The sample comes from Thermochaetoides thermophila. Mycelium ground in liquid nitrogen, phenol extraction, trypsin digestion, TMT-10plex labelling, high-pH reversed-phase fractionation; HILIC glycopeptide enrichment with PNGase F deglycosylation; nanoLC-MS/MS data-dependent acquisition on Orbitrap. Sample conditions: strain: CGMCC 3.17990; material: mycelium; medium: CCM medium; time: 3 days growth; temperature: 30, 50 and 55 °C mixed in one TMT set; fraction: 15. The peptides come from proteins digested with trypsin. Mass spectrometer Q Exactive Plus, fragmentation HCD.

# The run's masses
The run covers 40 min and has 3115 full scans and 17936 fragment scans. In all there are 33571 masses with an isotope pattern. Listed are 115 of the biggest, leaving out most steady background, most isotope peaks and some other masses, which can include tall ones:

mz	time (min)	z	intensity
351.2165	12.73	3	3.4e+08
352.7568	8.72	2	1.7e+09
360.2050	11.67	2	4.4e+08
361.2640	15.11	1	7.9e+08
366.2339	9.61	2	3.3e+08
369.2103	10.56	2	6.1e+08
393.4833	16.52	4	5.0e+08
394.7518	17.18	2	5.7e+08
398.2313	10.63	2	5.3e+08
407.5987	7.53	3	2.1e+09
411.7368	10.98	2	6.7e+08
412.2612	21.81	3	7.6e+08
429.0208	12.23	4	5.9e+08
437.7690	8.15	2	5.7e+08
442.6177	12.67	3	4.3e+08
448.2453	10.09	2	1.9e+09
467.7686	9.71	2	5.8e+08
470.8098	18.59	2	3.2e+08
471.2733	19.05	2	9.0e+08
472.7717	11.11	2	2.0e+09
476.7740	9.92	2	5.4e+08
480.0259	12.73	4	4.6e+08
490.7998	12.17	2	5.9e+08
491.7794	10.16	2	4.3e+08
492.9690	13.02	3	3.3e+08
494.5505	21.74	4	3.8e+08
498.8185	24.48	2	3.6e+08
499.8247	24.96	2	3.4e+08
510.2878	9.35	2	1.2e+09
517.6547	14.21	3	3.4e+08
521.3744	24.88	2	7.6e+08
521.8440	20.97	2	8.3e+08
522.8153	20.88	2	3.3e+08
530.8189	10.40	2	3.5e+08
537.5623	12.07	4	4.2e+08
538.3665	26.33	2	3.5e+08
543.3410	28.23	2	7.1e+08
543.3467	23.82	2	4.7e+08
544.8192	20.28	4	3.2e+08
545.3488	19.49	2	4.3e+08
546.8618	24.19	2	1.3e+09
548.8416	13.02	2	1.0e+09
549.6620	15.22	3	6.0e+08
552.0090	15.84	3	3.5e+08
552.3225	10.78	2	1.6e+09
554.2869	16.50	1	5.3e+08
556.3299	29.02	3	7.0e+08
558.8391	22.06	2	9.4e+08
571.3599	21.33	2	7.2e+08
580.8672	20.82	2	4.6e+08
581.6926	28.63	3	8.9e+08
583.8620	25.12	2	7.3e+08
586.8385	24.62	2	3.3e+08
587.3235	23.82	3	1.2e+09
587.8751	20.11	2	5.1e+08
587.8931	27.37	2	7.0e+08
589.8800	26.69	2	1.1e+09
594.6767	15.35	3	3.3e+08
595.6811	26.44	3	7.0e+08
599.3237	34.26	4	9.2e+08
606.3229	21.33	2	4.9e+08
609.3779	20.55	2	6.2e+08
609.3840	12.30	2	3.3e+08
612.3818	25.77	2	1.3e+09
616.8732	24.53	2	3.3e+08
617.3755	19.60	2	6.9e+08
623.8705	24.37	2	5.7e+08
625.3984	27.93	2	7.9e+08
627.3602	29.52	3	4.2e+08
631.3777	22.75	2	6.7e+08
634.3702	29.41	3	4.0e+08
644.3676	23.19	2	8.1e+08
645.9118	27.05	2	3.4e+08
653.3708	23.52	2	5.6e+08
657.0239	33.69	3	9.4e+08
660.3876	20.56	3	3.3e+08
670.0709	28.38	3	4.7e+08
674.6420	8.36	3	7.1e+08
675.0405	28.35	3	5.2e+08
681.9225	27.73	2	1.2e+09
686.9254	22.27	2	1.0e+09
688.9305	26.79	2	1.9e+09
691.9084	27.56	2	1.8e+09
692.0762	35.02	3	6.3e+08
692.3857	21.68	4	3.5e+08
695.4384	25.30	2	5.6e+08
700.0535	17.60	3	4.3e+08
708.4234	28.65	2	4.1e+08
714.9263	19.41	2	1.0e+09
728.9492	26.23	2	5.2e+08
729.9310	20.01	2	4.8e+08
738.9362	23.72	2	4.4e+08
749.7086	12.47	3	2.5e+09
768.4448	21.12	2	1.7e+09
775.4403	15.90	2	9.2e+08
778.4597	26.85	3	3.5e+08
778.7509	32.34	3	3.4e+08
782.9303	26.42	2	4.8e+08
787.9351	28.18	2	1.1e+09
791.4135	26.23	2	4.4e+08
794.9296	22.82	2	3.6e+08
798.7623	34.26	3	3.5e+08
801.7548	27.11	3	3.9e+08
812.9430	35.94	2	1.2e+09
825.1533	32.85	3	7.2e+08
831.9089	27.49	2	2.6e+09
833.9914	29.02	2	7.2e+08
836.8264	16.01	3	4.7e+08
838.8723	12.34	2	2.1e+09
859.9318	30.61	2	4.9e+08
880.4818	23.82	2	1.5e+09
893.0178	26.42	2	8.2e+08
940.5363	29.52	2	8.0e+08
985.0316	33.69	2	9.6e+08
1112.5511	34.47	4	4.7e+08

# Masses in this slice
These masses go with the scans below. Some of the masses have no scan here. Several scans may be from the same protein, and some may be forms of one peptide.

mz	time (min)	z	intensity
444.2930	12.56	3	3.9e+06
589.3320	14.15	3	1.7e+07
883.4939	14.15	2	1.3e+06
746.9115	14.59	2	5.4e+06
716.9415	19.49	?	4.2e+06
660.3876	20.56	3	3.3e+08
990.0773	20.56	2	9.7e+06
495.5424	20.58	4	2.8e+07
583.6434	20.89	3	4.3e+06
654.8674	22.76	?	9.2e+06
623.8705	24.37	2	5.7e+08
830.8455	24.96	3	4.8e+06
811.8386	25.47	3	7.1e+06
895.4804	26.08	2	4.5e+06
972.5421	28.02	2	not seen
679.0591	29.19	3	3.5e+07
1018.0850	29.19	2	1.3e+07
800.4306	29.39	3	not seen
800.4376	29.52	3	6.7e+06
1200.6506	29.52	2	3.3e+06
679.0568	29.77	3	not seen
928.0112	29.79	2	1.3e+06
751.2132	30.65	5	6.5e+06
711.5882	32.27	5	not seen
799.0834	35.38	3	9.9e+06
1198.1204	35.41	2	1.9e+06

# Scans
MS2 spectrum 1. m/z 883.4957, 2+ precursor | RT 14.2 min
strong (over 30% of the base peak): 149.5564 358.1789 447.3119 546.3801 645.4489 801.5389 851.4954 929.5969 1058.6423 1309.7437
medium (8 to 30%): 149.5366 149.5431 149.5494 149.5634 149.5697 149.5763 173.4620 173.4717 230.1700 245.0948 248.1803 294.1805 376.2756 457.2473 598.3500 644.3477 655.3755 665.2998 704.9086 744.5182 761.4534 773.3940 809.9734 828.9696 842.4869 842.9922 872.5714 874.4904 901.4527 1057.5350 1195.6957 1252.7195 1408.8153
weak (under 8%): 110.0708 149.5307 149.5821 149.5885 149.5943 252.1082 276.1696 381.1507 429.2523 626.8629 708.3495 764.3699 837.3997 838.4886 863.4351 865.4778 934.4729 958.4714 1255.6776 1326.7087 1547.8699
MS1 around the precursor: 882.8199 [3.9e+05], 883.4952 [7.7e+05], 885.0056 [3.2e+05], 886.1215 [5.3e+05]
Peptide: M[+15.9949]PLVGGHEGAGVVVAK[+229.1629] (firm, 99%)
Annotated peaks: 110.0708 imm. H, 230.1700 whole tag, 245.0948 b2+, 252.1082 internal GGH, 294.1805 b3-CH4SO+, 358.1789 b3+, 376.2756 y1+, 381.1507 internal GGHE, 429.2523 a4+, 447.3119 y2+, 457.2473 b4+, 546.3801 y3+, 598.3500 y10++, 626.8629 y11++, 644.3477 b7-CH4SO+, 645.4489 y4+, 655.3755 y12++, 704.9086 y13++, 708.3495 b7+, 744.5182 y5+, 761.4534 y14++, 773.3940 b8-CH4SO+, 801.5389 y6+, 809.9734 y15++, 851.4954 parent-CH4SO++, 872.5714 y7+, 874.4904 parent-H2O++, 901.4527 b10-CH4SO+, 929.5969 y8+, 958.4714 b11-CH4SO+, 1057.5350 b12-CH4SO+, 1058.6423 y9+, 1195.6957 y10+, 1252.7195 y11+, 1255.6776 b14-CH4SO+, 1309.7437 y12+, 1326.7087 b15-CH4SO+, 1408.8153 y13+

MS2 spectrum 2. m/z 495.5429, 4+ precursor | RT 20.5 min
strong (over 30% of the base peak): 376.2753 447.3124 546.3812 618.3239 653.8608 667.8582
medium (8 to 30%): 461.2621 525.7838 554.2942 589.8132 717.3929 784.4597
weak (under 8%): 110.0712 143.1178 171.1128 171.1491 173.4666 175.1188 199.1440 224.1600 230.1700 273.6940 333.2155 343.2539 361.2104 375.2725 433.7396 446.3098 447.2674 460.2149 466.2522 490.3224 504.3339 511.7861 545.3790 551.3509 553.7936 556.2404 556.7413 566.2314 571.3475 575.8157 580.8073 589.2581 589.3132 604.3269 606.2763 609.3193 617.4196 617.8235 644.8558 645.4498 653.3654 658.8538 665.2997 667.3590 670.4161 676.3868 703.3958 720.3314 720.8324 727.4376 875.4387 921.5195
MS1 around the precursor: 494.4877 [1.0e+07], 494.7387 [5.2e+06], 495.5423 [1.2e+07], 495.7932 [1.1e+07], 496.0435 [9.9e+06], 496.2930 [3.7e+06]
Relative to scan 1, the neutral mass is about 213.17 Da heavier. Shared peaks include scan 1's y1+, y2+, y3+ and y4+. Shifted by that mass: that scan's b3+ to 571.3475, b4+ to 670.4161, b7+ to 921.5195.
Peptide: [+229.1629]-MPLVGGHEGAGVVVAK[+229.1629] (firm, 99%)
Annotated peaks: 110.0712 imm. H, 143.1178 internal VA-CO, 171.1128 internal VA, 171.1491 internal VV-CO, 199.1440 internal VV, 224.1600 y2++, 230.1700 whole tag, 273.6940 y3++, 333.2155 a1+, 361.2104 b1+, 376.2753 y1+, 447.3124 y2+, 461.2621 b7++, 525.7838 b8++, 546.3812 y3+, 554.2942 b9++, 571.3475 b3+, 580.8073 b10-H2O++, 589.8132 b10++, 609.3193 b11-H2O++, 618.3239 b11++, 645.4498 y4+, 658.8538 b12-H2O++, 667.8582 b12++, 670.4161 b4+, 717.3929 b13++, 727.4376 b5+, 784.4597 b6+, 921.5195 b7+

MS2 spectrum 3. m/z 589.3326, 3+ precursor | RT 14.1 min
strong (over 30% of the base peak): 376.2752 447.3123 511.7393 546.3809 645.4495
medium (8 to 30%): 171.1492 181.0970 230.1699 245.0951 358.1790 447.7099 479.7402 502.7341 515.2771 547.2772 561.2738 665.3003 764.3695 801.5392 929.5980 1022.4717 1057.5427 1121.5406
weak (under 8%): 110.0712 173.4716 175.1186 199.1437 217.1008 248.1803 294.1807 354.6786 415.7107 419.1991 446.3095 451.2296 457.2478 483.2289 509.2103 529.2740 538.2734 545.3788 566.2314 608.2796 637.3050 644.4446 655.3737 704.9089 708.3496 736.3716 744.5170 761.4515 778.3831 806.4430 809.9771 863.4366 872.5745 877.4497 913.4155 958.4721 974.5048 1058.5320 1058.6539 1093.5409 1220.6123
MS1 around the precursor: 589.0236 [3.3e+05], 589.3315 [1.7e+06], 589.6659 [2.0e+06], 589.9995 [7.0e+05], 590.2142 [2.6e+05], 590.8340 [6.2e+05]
The same neutral mass as scan 1, at another charge and at about the same time. The peaks in common include that scan's y5+, y6+, y7+, y8+, y12++, y13++, y14++ and y15++.
Peptide: M[+15.9949]PLVGGHEGAGVVVAK[+229.1629] (firm, 99%)
Annotated peaks: 110.0712 imm. H, 171.1492 internal VV-CO, 181.0970 b2-CH4SO+, 199.1437 internal VV, 217.1008 a2+, 230.1699 whole tag, 245.0951 b2+, 294.1807 b3-CH4SO+, 354.6786 b7++, 358.1790 b3+, 376.2752 y1+, 419.1991 b8++, 447.3123 y2+, 447.7099 b9++, 457.2478 b4+, 483.2289 b10++, 502.7341 b11-H2O++, 511.7393 b11++, 546.3809 y3+, 561.2738 b12++, 645.4495 y4+, 655.3737 y12++, 704.9089 y13++, 708.3496 b7+, 744.5170 y5+, 761.4515 y14++, 801.5392 y6+, 809.9771 y15++, 872.5745 y7+, 929.5980 y8+, 958.4721 b11-CH4SO+, 1022.4717 b11+, 1057.5427 b12-CH4SO+, 1093.5409 a12+, 1121.5406 b12+, 1220.6123 b13+

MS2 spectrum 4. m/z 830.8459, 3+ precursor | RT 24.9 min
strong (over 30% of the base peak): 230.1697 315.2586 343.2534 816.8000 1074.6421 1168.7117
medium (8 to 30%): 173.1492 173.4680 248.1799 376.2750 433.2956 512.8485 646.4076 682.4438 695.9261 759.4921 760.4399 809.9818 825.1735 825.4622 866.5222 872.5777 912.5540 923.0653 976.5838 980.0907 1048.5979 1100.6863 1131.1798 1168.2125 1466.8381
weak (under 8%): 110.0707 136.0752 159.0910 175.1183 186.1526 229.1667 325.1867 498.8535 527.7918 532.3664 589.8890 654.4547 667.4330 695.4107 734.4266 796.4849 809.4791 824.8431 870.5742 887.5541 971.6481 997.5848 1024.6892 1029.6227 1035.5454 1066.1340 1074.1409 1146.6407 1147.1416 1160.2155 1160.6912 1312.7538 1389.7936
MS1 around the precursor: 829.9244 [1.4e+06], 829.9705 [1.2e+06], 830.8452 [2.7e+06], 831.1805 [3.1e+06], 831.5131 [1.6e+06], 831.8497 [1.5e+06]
Peptide: none found

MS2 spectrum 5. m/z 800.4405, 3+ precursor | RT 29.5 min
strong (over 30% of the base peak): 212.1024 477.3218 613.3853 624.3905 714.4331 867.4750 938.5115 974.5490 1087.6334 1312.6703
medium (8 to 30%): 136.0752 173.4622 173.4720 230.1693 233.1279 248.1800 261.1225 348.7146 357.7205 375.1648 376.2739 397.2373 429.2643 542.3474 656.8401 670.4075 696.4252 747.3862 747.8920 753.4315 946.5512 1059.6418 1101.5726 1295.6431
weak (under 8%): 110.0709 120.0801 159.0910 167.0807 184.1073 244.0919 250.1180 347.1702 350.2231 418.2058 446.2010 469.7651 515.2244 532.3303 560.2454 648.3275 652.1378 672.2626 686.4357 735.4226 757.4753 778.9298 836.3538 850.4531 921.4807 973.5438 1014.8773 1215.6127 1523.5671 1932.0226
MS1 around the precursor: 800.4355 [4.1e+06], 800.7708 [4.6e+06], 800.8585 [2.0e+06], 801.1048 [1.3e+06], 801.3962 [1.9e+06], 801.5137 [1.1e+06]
Peptide: [+229.1629]-AQLATPYIPNYANEFTK[+229.1629] (firm, 99%)
Annotated peaks: 120.0801 imm. F, 136.0752 imm. Y, 184.1073 internal PN-CO, 212.1024 internal PN, 230.1693 whole tag, 233.1279 internal PY-CO, 244.0919 internal NE, 261.1225 internal PY, 375.1648 internal PNY, 376.2739 y1+, 429.2643 b2+, 446.2010 internal PNYA, 477.3218 y2+, 542.3474 b3+, 560.2454 internal PNYAN, 613.3853 b4+, 624.3905 y3+, 648.3275 y9-NH3++, 656.8401 y9++, 686.4357 a5+, 696.4252 b5-H2O+, 714.4331 b5+, 735.4226 y4-H2O+, 753.4315 y4+, 850.4531 y5-NH3+, 867.4750 y5+, 921.4807 y6-NH3+, 938.5115 y6+, 946.5512 a7+, 974.5490 b7+, 1059.6418 a8+, 1087.6334 b8+, 1101.5726 y7+, 1215.6127 y8+, 1295.6431 y9-NH3+, 1312.6703 y9+

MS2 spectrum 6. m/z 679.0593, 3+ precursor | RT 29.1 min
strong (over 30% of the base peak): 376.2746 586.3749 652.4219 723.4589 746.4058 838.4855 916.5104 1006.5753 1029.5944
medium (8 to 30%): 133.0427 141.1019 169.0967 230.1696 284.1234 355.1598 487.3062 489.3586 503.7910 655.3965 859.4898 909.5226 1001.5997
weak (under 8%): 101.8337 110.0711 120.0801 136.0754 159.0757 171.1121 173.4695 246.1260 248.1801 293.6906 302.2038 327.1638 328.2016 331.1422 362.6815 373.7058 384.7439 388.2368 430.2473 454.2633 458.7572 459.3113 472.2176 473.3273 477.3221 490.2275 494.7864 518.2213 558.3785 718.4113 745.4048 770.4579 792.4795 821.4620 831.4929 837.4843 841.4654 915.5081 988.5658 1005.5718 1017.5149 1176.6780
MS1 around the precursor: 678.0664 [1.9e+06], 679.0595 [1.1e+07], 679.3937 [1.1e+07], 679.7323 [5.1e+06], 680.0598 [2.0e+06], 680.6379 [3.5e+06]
Peptide: [+229.1629]-GTVVC[+57.0215]IGLPAN[+0.9840]AYLK[+229.1629] (firm, 99%)
Annotated peaks: 133.0427 imm. C(cam), 136.0754 imm. Y, 141.1019 internal PA-CO, 169.0967 internal PA, 171.1121 internal IG, 230.1696 whole tag, 284.1234 internal PAN[+0.9840], 331.1422 internal C[+57.0215]IG, 355.1598 internal PAN[+0.9840]A, 376.2746 y1+, 388.2368 b2+, 459.3113 a3+, 487.3062 b3+, 489.3586 y2+, 503.7910 y7++, 518.2213 internal PAN[+0.9840]AY, 558.3785 a4+, 586.3749 b4+, 652.4219 y3+, 718.4113 a5+, 723.4589 y4+, 746.4058 b5+, 821.4620 y5-NH3+, 831.4929 a6+, 838.4855 y5+, 859.4898 b6+, 909.5226 y6+, 916.5104 b7+, 1001.5997 a8+, 1006.5753 y7+, 1029.5944 b8+, 1176.6780 y9+

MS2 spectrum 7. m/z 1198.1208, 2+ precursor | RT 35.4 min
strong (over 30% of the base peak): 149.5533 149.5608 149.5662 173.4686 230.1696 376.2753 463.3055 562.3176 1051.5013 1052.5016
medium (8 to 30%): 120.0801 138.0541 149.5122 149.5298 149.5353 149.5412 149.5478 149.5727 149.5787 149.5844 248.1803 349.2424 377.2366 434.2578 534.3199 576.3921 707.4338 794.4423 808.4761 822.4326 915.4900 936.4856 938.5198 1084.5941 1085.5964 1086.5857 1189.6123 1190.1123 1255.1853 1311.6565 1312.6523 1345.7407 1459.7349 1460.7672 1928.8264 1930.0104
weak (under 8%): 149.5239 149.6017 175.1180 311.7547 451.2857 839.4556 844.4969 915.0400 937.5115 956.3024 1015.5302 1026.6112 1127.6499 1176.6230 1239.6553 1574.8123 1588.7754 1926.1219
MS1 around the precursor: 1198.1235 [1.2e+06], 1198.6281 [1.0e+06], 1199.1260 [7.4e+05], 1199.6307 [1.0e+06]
Peptide: [+229.1629]-FGQPYNDFIFETMLSK[+229.1629] (firm, 99%)
Annotated peaks: 120.0801 imm. F, 230.1696 whole tag, 349.2424 a1+, 376.2753 y1+, 377.2366 b1+, 434.2578 b2+, 463.3055 y2+, 534.3199 a3+, 562.3176 b3+, 576.3921 y3+, 707.4338 y4+, 794.4423 a5+, 808.4761 y5+, 822.4326 b5+, 936.4856 b6+, 937.5115 y6+, 1051.5013 b7+, 1052.5016 b7+ isotope, 1084.5941 y7+, 1085.5964 y7+ isotope, 1189.6123 parent-NH3++, 1190.1123 parent-NH3++ isotope, 1311.6565 b9+, 1312.6523 b9+ isotope

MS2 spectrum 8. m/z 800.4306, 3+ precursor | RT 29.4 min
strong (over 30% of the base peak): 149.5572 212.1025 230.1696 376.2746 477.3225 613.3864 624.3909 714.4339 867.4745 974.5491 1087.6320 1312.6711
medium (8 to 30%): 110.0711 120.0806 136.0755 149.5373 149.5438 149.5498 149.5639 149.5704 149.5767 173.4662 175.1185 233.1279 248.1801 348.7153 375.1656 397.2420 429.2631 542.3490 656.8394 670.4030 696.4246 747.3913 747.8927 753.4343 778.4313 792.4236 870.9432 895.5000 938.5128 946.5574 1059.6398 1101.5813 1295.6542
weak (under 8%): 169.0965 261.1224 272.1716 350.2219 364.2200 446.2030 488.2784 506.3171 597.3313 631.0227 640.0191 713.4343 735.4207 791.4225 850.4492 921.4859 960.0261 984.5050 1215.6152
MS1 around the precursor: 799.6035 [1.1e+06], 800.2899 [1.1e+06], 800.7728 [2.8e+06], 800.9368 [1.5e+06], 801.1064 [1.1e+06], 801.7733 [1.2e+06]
Same precursor as scan 5 and at about the same time. The peaks in common include that scan's y3+, y4+, y5+, y6+, y7+, y8+, y9+ and y9++.
Peptide: [+229.1629]-AQLATPYIPNYANEFTK[+229.1629] (good, 90%)
Annotated peaks: 120.0806 imm. F, 136.0755 imm. Y, 212.1025 internal PN, 230.1696 whole tag, 233.1279 internal PY-CO, 261.1224 internal PY, 375.1656 internal PNY, 376.2746 y1+, 429.2631 b2+, 446.2030 internal PNYA, 477.3225 y2+, 542.3490 b3+, 613.3864 b4+, 624.3909 y3+, 656.8394 y9++, 696.4246 b5-H2O+, 714.4339 b5+, 735.4207 y4-H2O+, 753.4343 y4+, 850.4492 y5-NH3+, 867.4745 y5+, 921.4859 y6-NH3+, 938.5128 y6+, 946.5574 a7+, 974.5491 b7+, 1059.6398 a8+, 1087.6320 b8+, 1101.5813 y7+, 1215.6152 y8+, 1295.6542 y9-NH3+, 1312.6711 y9+

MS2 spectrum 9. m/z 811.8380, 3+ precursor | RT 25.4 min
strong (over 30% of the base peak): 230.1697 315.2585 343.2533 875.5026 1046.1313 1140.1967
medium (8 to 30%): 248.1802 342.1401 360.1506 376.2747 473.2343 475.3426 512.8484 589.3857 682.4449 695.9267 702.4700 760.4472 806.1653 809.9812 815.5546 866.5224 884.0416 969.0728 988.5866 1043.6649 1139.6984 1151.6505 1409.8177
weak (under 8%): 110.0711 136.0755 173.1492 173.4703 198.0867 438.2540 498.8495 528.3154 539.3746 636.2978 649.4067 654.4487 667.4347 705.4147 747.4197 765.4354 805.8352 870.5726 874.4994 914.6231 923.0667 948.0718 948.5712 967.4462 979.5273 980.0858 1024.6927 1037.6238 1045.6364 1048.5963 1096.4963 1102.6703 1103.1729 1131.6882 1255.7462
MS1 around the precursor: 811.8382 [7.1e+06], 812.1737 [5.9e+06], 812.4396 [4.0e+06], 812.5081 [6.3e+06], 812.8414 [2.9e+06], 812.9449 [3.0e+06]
Peptide: [+229.1629]-IPVQK[+229.1629]PGPDEVLINVK[+229.1629] (firm, 99%)
Annotated peaks: 230.1697 whole tag, 315.2585 a1+, 343.2533 b1+, 376.2747 y1+, 475.3426 y2+, 512.8484 b5++, 539.3746 b3+, 589.3857 y3+, 667.4347 b4+, 682.4449 internal PVQK[+229.1629], 695.9267 b9++, 702.4700 y4+, 705.4147 y11++, 760.4472 b10++, 805.8352 parent-H2O+++, 806.1653 parent-NH3+++, 809.9812 b11++, 815.5546 y5+, 866.5224 b12++, 884.0416 y12++, 914.6231 y6+, 923.0667 b13++, 948.0718 y13++, 948.5712 y13++ isotope, 980.0858 b14++, 1024.6927 b5+, 1037.6238 y15-NH3++, 1043.6649 y7+, 1046.1313 y15++, 1255.7462 y9+, 1409.8177 y11+

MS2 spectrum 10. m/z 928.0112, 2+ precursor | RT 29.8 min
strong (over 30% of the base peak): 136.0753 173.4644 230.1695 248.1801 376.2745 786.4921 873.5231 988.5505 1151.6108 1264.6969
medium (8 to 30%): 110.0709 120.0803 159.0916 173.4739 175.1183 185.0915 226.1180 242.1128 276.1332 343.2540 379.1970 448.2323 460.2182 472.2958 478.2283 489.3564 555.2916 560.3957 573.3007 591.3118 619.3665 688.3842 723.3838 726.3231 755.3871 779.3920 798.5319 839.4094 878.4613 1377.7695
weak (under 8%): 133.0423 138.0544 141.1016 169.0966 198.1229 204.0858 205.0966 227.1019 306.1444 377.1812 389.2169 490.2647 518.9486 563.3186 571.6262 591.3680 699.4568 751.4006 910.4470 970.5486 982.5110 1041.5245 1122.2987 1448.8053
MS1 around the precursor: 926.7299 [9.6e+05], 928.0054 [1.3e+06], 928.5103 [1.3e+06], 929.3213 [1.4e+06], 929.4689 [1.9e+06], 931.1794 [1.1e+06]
Peptide: TTGFALIYDSPEALK[+229.1629] (good, 90%)
Annotated peaks: 120.0803 imm. F, 136.0753 imm. Y, 185.0915 b2-H2O+, 205.0966 internal GF, 227.1019 internal PE, 230.1695 whole tag, 242.1128 b3-H2O+, 276.1332 internal GFA, 306.1444 internal TGF, 376.2745 y1+, 377.1812 internal TGFA, 389.2169 internal GFAL, 460.2182 b5-H2O+, 478.2283 b5+, 489.3564 y2+, 560.3957 y3+, 563.3186 a6+, 573.3007 b6-H2O+, 591.3118 b6+, 786.4921 y5+, 873.5231 y6+, 988.5505 y7+, 1151.6108 y8+, 1264.6969 y9+, 1377.7695 y10+, 1448.8053 y11+

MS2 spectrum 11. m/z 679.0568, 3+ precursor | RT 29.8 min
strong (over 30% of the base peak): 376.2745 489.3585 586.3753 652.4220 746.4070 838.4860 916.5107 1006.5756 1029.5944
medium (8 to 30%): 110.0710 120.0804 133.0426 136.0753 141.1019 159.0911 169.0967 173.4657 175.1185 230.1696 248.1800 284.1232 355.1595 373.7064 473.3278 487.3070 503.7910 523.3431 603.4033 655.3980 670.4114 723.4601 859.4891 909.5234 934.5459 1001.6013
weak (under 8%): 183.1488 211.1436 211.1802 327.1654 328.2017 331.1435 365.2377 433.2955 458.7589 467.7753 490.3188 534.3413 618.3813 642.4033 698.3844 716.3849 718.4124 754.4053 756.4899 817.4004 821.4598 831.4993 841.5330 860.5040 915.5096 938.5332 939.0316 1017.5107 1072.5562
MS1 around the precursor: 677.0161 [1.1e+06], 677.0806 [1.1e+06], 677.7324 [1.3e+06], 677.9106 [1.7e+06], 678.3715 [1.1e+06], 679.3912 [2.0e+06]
Same precursor as scan 6. Recurring here: scan 6's y1+, y2+, y3+, y4+, y5+, y6+, y7+ and y7++.
Peptide: [+229.1629]-GTVVC[+57.0215]IGLPAN[+0.9840]AYLK[+229.1629] (firm, 99%)
Annotated peaks: 133.0426 imm. C(cam), 136.0753 imm. Y, 141.1019 internal PA-CO, 169.0967 internal PA, 183.1488 internal LP-CO, 211.1436 internal LP, 230.1696 whole tag, 284.1232 internal PAN[+0.9840], 331.1435 internal C[+57.0215]IG, 355.1595 internal PAN[+0.9840]A, 376.2745 y1+, 487.3070 b3+, 489.3585 y2+, 503.7910 y7++, 586.3753 b4+, 652.4220 y3+, 718.4124 a5+, 723.4601 y4+, 746.4070 b5+, 821.4598 y5-NH3+, 831.4993 a6+, 838.4860 y5+, 859.4891 b6+, 909.5234 y6+, 916.5107 b7+, 1001.6013 a8+, 1006.5756 y7+, 1029.5944 b8+

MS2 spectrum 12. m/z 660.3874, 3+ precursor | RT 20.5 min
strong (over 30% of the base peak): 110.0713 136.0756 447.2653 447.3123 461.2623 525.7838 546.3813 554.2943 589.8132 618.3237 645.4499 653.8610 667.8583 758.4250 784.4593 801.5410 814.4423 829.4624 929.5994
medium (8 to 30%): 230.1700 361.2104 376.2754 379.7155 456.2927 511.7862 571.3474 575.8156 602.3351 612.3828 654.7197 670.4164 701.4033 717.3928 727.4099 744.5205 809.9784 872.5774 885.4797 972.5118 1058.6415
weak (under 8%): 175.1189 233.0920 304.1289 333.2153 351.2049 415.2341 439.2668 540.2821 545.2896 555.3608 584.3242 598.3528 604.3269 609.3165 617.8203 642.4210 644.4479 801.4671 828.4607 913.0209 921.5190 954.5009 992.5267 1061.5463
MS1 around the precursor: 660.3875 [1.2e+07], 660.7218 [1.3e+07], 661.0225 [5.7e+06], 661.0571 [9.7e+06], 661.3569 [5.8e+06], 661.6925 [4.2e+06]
Same neutral mass as scan 2, in a different charge state and at about the same time. Recurring here: that scan's b10++, b11++, b12++, b13++, y1+, y2+, y3+ and y4+.
Peptide: [+229.1629]-MPLVGGHEGAGVVVAK[+229.1629] (firm, 99%)
Annotated peaks: 110.0713 imm. H, 230.1700 whole tag, 333.2153 a1+, 361.2104 b1+, 376.2754 y1+, 447.3123 y2+, 461.2623 b7++, 525.7838 b8++, 545.2896 b9-H2O++, 546.3813 y3+, 554.2943 b9++, 571.3474 b3+, 589.8132 b10++, 598.3528 y10++, 609.3165 b11-H2O++, 618.3237 b11++, 642.4210 a4+, 645.4499 y4+, 654.7197 parent-NH3+++, 667.8583 b12++, 670.4164 b4+, 717.3928 b13++, 744.5205 y5+, 784.4593 b6+, 801.4671 y15-NH3++, 801.5410 y6+, 809.9784 y15++, 872.5774 y7+, 921.5190 b7+, 929.5994 y8+, 1058.6415 y9+

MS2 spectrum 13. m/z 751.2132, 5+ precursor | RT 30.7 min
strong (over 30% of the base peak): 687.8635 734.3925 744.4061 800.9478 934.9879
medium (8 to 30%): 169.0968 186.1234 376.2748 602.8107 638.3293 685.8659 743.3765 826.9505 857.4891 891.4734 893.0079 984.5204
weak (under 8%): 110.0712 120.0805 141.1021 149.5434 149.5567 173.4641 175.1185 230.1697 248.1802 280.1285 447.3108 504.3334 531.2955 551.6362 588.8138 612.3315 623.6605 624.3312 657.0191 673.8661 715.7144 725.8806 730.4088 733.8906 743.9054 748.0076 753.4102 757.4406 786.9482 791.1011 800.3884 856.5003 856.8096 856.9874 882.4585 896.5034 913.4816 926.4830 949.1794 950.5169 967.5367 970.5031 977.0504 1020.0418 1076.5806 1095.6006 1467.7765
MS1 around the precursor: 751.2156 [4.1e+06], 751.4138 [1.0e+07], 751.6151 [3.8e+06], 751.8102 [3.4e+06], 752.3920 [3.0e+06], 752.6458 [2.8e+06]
Peptide: [+229.1629]-EATPDGLGPHAVLLLAVSEK[+229.1629]PFQQATE[+57.0215]YVR (tentative, 60%)
Annotated peaks: 110.0712 imm. H, 120.0805 imm. F, 175.1185 y1+, 230.1697 whole tag, 531.2955 b3+, 551.6362 y11+++, 602.8107 b10++, 623.6605 y13+++, 638.3293 b11++, 687.8635 b12++, 743.3765 b5+, 744.4061 b13++, 800.9478 b14++, 826.9505 y11++, 857.4891 b15++, 882.4585 y12-H2O++, 891.4734 y12++, 893.0079 b16++, 913.4816 b7+, 926.4830 y13-NH3++, 934.9879 y13++, 970.5031 b8+, 977.0504 b18-H2O++, 984.5204 y14++, 1020.0418 y15++, 1076.5806 y16++

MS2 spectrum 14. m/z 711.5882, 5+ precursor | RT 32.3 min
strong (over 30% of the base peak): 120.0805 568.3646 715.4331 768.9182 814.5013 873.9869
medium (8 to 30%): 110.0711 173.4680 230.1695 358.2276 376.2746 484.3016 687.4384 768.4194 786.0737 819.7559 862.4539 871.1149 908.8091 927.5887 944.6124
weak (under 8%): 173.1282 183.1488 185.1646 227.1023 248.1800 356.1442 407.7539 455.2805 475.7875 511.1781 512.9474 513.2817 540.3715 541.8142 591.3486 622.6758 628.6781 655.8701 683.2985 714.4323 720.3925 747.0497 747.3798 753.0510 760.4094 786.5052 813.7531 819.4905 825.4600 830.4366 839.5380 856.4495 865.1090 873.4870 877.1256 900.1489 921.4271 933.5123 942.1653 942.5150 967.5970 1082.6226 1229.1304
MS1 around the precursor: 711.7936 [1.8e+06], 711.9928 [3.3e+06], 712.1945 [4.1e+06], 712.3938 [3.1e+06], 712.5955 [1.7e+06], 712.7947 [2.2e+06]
Peptide: unidentified

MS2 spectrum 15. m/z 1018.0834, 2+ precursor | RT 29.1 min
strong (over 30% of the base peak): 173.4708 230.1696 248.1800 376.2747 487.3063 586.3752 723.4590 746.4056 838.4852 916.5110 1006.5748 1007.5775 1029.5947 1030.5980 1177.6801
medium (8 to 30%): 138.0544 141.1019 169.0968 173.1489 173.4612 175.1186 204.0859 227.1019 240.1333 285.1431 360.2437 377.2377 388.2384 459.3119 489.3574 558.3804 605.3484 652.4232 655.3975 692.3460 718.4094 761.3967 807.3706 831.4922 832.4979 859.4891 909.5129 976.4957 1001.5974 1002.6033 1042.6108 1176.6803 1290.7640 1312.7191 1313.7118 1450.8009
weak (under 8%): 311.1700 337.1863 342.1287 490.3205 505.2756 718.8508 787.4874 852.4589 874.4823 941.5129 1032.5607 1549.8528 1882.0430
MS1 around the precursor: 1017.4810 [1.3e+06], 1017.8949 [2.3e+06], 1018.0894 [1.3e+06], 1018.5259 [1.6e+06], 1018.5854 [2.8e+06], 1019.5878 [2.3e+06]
Same neutral mass as scan 11, in a different charge state. Recurring here: that scan's b7+, b8+, y1+, y2+, y3+, y4+, y5+ and y7+.
Peptide: [+229.1629]-GTVVC[+57.0215]IGLPAN[+0.9840]AYLK[+229.1629] (firm, 99%)
Annotated peaks: 141.1019 internal PA-CO, 169.0968 internal PA, 230.1696 whole tag, 360.2437 a2+, 376.2747 y1+, 388.2384 b2+, 459.3119 a3+, 487.3063 b3+, 489.3574 y2+, 558.3804 a4+, 586.3752 b4+, 652.4232 y3+, 718.4094 a5+, 723.4590 y4+, 746.4056 b5+, 831.4922 a6+, 832.4979 a6+ isotope, 838.4852 y5+, 859.4891 b6+, 916.5110 b7+, 1001.5974 a8+, 1006.5748 y7+, 1007.5775 y7+ isotope, 1029.5947 b8+, 1030.5980 b8+ isotope, 1176.6803 y9+, 1312.7191 b11+

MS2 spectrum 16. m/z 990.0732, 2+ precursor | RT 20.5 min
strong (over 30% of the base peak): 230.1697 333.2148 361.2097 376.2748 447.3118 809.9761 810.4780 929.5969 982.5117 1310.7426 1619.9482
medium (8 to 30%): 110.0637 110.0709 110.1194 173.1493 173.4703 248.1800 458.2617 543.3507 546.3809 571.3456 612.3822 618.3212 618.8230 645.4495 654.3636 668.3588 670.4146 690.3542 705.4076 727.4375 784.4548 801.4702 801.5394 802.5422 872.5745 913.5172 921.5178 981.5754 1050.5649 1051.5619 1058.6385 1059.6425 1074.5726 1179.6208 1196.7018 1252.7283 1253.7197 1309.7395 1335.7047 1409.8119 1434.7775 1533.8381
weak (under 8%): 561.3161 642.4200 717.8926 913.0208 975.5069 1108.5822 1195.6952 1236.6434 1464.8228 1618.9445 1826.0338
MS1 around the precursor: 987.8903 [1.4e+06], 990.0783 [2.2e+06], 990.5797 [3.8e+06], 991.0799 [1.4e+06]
The same neutral mass as scan 12, in a different charge state and at about the same time. The peaks in common include that scan's y2+, y3+, y4+, y6+, y7+, y8+, y9+ and y15++.
Peptide: [+229.1629]-MPLVGGHEGAGVVVAK[+229.1629] (firm, 99%)
Annotated peaks: 110.0709 imm. H, 230.1697 whole tag, 333.2148 a1+, 361.2097 b1+, 376.2748 y1+, 447.3118 y2+, 458.2617 b2+, 543.3507 a3+, 546.3809 y3+, 561.3161 internal PLVGGH, 571.3456 b3+, 618.3212 b11++, 618.8230 b11++ isotope, 642.4200 a4+, 645.4495 y4+, 670.4146 b4+, 727.4375 b5+, 784.4548 b6+, 801.4702 y15-NH3++, 801.5394 y6+, 802.5422 y6+ isotope, 809.9761 y15++, 872.5745 y7+, 921.5178 b7+, 929.5969 y8+, 1050.5649 b8+, 1058.6385 y9+, 1059.6425 y9+ isotope, 1195.6952 y10+, 1252.7283 y11+, 1309.7395 y12+, 1618.9445 y15+

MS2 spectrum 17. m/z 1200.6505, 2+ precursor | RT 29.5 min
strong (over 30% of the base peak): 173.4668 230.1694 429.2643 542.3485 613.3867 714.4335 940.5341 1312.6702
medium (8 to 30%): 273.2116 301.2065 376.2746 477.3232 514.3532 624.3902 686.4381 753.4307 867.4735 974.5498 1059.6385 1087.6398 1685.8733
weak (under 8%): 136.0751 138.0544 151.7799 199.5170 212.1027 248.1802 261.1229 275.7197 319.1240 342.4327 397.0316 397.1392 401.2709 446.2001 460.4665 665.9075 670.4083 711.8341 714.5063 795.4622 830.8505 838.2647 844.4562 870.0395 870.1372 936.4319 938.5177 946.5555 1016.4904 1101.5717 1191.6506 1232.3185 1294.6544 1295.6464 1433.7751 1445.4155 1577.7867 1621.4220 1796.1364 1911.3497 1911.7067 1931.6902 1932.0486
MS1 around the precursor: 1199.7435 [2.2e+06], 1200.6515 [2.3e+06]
Peptide: [+229.1629]-AQLATPYIPNYANEFTK[+229.1629] selected as M+1 (firm, 99%)
Annotated peaks: 136.0751 imm. Y, 212.1027 internal PN, 230.1694 whole tag, 261.1229 internal PY, 273.2116 a1+, 301.2065 b1+, 376.2746 y1+, 401.2709 a2+, 429.2643 b2+, 446.2001 internal PNYA, 477.3232 y2+, 514.3532 a3+, 542.3485 b3+, 613.3867 b4+, 624.3902 y3+, 686.4381 a5+, 714.4335 b5+, 753.4307 y4+, 867.4735 y5+, 938.5177 y6+, 946.5555 a7+, 974.5498 b7+, 1059.6385 a8+, 1087.6398 b8+, 1101.5717 y7+, 1191.6506 parent-NH3++, 1294.6544 y9-H2O+, 1295.6464 y9-NH3+, 1312.6702 y9+, 1685.8733 y12+

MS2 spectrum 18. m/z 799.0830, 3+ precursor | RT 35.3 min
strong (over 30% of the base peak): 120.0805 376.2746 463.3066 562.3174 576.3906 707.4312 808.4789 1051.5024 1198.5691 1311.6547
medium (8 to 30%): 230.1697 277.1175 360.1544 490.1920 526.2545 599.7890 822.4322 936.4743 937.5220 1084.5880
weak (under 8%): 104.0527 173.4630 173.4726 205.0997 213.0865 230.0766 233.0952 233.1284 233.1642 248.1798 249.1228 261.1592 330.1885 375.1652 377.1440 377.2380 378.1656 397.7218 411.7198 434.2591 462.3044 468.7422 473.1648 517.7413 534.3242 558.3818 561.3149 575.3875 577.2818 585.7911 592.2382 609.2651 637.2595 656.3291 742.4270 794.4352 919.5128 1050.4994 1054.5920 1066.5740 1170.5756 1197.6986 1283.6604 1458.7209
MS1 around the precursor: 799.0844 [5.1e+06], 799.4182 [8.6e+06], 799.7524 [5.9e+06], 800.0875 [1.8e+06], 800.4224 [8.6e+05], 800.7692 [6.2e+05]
The same neutral mass as scan 7, in a different charge state and at about the same time. Shared peaks include scan 7's b9+, y1+, y2+, y3+, y4+, y5+, y6+ and y7+.
Peptide: [+229.1629]-FGQPYNDFIFETMLSK[+229.1629] (firm, 99%)
Annotated peaks: 104.0527 imm. M, 120.0805 imm. F, 205.0997 internal TM-CO, 230.0766 internal ND, 230.1697 whole tag, 233.0952 internal TM, 233.1642 internal FI-CO, 249.1228 internal FE-CO, 261.1592 internal FI, 277.1175 internal FE, 360.1544 internal FET-H2O, 375.1652 internal PYN, 376.2746 y1+, 377.1440 internal NDF, 377.2380 b1+, 378.1656 internal FET, 434.2591 b2+, 463.3066 y2+, 490.1920 internal PYND, 534.3242 a3+, 558.3818 y3-H2O+, 562.3174 b3+, 576.3906 y3+, 637.2595 internal PYNDF, 707.4312 y4+, 794.4352 a5+, 808.4789 y5+, 822.4322 b5+, 919.5128 y6-H2O+, 936.4743 b6+, 937.5220 y6+, 1051.5024 b7+, 1066.5740 y7-H2O+, 1084.5880 y7+, 1170.5756 a8+, 1198.5691 b8+, 1283.6604 a9+, 1311.6547 b9+, 1458.7209 b10+

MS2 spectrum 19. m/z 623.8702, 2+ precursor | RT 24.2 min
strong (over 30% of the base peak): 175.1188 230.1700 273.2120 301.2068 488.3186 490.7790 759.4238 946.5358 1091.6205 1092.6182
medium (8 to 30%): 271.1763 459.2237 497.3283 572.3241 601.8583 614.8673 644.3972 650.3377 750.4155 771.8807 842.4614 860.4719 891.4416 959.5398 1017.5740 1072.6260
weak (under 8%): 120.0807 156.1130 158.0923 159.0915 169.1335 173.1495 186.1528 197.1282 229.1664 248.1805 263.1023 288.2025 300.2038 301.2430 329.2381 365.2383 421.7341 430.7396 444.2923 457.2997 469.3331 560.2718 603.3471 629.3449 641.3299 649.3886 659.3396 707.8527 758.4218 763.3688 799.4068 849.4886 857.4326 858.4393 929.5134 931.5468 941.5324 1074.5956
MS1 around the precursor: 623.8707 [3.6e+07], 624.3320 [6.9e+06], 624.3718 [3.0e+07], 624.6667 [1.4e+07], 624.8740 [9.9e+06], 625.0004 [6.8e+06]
Peptide: [+229.1629]-APVFDTVIR (firm, 99%)
Annotated peaks: 120.0807 imm. F, 158.0923 y1-NH3+, 169.1335 internal PV-CO, 175.1188 y1+, 197.1282 internal PV, 230.1700 whole tag, 263.1023 internal FD, 271.1763 y2-NH3+, 273.2120 a1+, 288.2025 y2+, 301.2068 b1+, 459.2237 internal PVFD, 469.3331 a3+, 488.3186 y4+, 497.3283 b3+, 560.2718 internal PVFDT, 603.3471 y5+, 614.8673 parent-H2O++, 644.3972 b4+, 659.3396 internal PVFDTV, 750.4155 y6+, 759.4238 b5+, 842.4614 b6-H2O+, 849.4886 y7+, 860.4719 b6+, 929.5134 y8-NH3+, 931.5468 a7+, 941.5324 b7-H2O+, 946.5358 y8+, 959.5398 b7+, 1072.6260 b8+

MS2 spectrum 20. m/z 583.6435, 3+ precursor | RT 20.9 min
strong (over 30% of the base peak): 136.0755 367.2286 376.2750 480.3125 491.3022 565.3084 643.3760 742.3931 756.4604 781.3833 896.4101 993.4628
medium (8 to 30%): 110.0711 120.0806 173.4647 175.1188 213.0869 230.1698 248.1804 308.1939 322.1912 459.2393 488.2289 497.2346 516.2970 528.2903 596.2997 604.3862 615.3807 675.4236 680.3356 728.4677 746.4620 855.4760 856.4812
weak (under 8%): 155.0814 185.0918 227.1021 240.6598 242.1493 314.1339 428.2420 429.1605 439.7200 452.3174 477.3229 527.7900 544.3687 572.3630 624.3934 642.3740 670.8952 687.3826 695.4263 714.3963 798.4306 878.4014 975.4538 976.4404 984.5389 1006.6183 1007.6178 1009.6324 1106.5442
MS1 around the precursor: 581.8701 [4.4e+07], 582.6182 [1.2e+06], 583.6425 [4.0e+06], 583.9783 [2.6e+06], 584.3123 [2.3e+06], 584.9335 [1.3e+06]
Peptide: [+229.1629]-HLYLPDTDYQVR (firm, 99%)
Annotated peaks: 110.0711 imm. H, 136.0755 imm. Y, 175.1188 y1+, 185.0918 internal PD-CO, 213.0869 internal PD, 230.1698 whole tag, 240.6598 b2++, 314.1339 internal PDT, 322.1912 b3++, 367.2286 b1+, 429.1605 internal PDTD, 452.3174 a2+, 480.3125 b2+, 488.2289 y8-H2O++, 497.2346 y8++, 565.3084 y4+, 615.3807 a3+, 643.3760 b3+, 680.3356 y5+, 728.4677 a4+, 756.4604 b4+, 781.3833 y6+, 878.4014 y7-H2O+, 896.4101 y7+, 975.4538 y8-H2O+, 976.4404 y8-NH3+, 993.4628 y8+, 1106.5442 y9+

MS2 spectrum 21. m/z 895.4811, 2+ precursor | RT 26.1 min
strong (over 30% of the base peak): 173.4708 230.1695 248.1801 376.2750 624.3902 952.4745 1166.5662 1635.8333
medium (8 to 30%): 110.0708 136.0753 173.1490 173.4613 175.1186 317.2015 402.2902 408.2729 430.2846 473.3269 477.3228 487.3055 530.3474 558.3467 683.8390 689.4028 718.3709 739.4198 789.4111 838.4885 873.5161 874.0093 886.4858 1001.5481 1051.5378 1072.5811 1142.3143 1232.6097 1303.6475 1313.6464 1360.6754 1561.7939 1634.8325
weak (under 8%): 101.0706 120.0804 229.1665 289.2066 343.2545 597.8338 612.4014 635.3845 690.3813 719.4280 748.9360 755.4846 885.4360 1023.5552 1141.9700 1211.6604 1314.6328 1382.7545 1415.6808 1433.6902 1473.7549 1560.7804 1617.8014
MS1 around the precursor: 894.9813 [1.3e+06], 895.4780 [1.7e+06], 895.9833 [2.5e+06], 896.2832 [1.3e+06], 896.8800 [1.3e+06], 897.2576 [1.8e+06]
Peptide: [+229.1629]-SLGAC[+57.0215]AYVDFTK[+229.1629] (firm, 99%)
Annotated peaks: 120.0804 imm. F, 136.0753 imm. Y, 230.1695 whole tag, 289.2066 a1+, 317.2015 b1+, 376.2750 y1+, 402.2902 a2+, 430.2846 b2+, 477.3228 y2+, 487.3055 b3+, 530.3474 a4+, 558.3467 b4+, 624.3902 y3+, 690.3813 a5+, 718.3709 b5+, 739.4198 y4+, 789.4111 b6+, 838.4885 y5+, 886.4858 parent-H2O++, 952.4745 b7+, 1001.5481 y6+, 1051.5378 b8+, 1072.5811 y7+, 1166.5662 b9+, 1232.6097 y8+, 1303.6475 y9+, 1313.6464 b10+, 1360.6754 y10+, 1473.7549 y11+

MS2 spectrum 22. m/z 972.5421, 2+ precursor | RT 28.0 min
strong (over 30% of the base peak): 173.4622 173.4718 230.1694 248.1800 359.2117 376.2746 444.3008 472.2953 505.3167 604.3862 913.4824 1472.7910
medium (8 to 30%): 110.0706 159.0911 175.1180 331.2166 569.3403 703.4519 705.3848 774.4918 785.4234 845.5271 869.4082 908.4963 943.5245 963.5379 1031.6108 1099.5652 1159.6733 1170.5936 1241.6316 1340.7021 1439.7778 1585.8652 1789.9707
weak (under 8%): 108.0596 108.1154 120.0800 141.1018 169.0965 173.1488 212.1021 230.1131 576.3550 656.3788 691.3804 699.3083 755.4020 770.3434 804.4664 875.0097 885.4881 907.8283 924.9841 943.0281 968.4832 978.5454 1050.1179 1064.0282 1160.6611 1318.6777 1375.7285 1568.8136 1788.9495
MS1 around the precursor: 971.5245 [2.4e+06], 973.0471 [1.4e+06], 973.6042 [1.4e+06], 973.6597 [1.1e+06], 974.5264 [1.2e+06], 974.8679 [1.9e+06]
Peptide: [+229.1629]-EIPSEQWAAVVEK[+229.1629] (firm, 99%)
Annotated peaks: 159.0911 imm. W, 230.1694 whole tag, 331.2166 a1+, 359.2117 b1+, 376.2746 y1+, 444.3008 a2+, 472.2953 b2+, 505.3167 y2+, 604.3862 y3+, 656.3788 b4+, 699.3083 internal PSEQWA, 703.4519 y4+, 774.4918 y5+, 785.4234 b5+, 845.5271 y6+, 885.4881 a6+, 913.4824 b6+, 963.5379 parent-H2O++, 1031.6108 y7+, 1099.5652 b7+, 1159.6733 y8+, 1170.5936 b8+, 1241.6316 b9+, 1340.7021 b10+, 1375.7285 y10+, 1439.7778 b11+, 1472.7910 y11+, 1568.8136 b12+, 1585.8652 y12+

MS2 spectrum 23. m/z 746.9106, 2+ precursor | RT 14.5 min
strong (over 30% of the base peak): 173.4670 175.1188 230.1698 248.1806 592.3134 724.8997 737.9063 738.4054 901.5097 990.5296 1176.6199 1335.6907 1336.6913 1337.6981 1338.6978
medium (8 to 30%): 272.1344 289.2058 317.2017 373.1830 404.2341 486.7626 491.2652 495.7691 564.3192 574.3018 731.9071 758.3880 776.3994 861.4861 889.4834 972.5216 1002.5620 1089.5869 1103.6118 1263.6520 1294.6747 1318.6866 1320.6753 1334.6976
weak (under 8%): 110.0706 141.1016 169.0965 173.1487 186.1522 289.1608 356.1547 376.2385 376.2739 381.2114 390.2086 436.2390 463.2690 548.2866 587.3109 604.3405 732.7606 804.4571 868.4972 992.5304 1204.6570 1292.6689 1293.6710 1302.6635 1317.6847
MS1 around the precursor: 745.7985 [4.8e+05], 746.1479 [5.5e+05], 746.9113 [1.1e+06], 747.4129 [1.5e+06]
Peptide: [+229.1629]-SSSTPSITITNR (firm, 99%)
Annotated peaks: 175.1188 y1+, 230.1698 whole tag, 272.1344 y2-NH3+, 289.1608 y2+, 289.2058 a1+, 317.2017 b1+, 373.1830 y3-NH3+, 376.2385 a2+, 390.2086 y3+, 404.2341 b2+, 463.2690 a3+, 491.2652 b3+, 564.3192 a4+, 574.3018 b4-H2O+, 587.3109 y5-NH3+, 592.3134 b4+, 604.3405 y5+, 737.9063 parent-H2O++, 738.4054 parent-H2O++ isotope, 758.3880 b6-H2O+, 776.3994 b6+, 804.4571 y7+, 861.4861 a7+, 889.4834 b7+, 901.5097 y8+, 972.5216 b8-H2O+, 990.5296 b8+, 1002.5620 y9+, 1089.5869 y10+, 1103.6118 b9+, 1176.6199 y11+, 1204.6570 b10+

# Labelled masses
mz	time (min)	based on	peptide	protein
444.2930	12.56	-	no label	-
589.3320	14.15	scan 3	M[+15.9949]PLVGGHEGAGVVVAK[+229.1629]	alcohol dehydrogenase (G0RXX4)
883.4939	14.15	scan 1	M[+15.9949]PLVGGHEGAGVVVAK[+229.1629]	alcohol dehydrogenase (G0RXX4)
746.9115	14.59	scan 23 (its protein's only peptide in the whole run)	[+229.1629]-SSSTPSITITNR	Uncharacterized protein (G0S4H9) (rests on one peptide)
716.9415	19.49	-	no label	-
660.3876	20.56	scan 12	[+229.1629]-MPLVGGHEGAGVVVAK[+229.1629]	alcohol dehydrogenase (G0RXX4)
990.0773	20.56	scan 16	[+229.1629]-MPLVGGHEGAGVVVAK[+229.1629]	alcohol dehydrogenase (G0RXX4)
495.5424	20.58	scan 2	[+229.1629]-MPLVGGHEGAGVVVAK[+229.1629]	alcohol dehydrogenase (G0RXX4)
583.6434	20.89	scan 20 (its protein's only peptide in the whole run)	[+229.1629]-HLYLPDTDYQVR	Proteasome subunit beta (G0RXR3) (rests on one peptide)
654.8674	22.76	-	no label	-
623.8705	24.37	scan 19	[+229.1629]-APVFDTVIR	alcohol dehydrogenase (G0RXX4)
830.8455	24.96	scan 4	no label	-
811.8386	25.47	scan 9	[+229.1629]-IPVQK[+229.1629]PGPDEVLINVK[+229.1629]	alcohol dehydrogenase (G0RXX4)
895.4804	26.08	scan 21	[+229.1629]-SLGAC[+57.0215]AYVDFTK[+229.1629]	alcohol dehydrogenase (G0RXX4)
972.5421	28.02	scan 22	[+229.1629]-EIPSEQWAAVVEK[+229.1629]	alcohol dehydrogenase (G0RXX4)
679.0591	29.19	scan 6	[+229.1629]-GTVVC[+57.0215]IGLPAN[+0.9840]AYLK[+229.1629]	alcohol dehydrogenase (G0RXX4)
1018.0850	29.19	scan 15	[+229.1629]-GTVVC[+57.0215]IGLPAN[+0.9840]AYLK[+229.1629]	alcohol dehydrogenase (G0RXX4)
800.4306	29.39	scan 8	[+229.1629]-AQLATPYIPNYANEFTK[+229.1629]	RNA binding protein (G0S4S5)
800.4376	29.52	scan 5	[+229.1629]-AQLATPYIPNYANEFTK[+229.1629]	RNA binding protein (G0S4S5)
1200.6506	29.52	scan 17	[+229.1629]-AQLATPYIPNYANEFTK[+229.1629] selected as M+1	RNA binding protein (G0S4S5)
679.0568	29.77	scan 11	[+229.1629]-GTVVC[+57.0215]IGLPAN[+0.9840]AYLK[+229.1629]	alcohol dehydrogenase (G0RXX4)
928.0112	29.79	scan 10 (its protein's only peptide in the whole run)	TTGFALIYDSPEALK[+229.1629]	CTHT_0041970.2 (rests on one peptide)
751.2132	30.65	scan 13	[+229.1629]-EATPDGLGPHAVLLLAVSEK[+229.1629]PFQQATE[+57.0215]YVR (uncertain)	alcohol dehydrogenase (G0RXX4), if the peptide is right
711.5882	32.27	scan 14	no label	-
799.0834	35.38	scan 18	[+229.1629]-FGQPYNDFIFETMLSK[+229.1629]	RNA binding protein (G0S4S5)
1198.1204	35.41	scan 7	[+229.1629]-FGQPYNDFIFETMLSK[+229.1629]	RNA binding protein (G0S4S5)

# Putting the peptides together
- Scans 1, 2, 3, 6, 9, 11, 12, 15, 16, 19, 21 and 22: 6 peptides of alcohol dehydrogenase (CTHT_0004620, G0RXX4, Chaetomium thermophilum). These scans cover residues 5-17, 27-42, 64-79, 216-227 and 269-292 of its 353 residues. Scan 13 may belong here too.
- Scans 5, 7, 8, 17 and 18: 2 peptides of RNA binding protein (CTHT_0023360, G0S4S5, Chaetomium thermophilum). These scans cover residues 285-301 and 753-768 of its 1192 residues.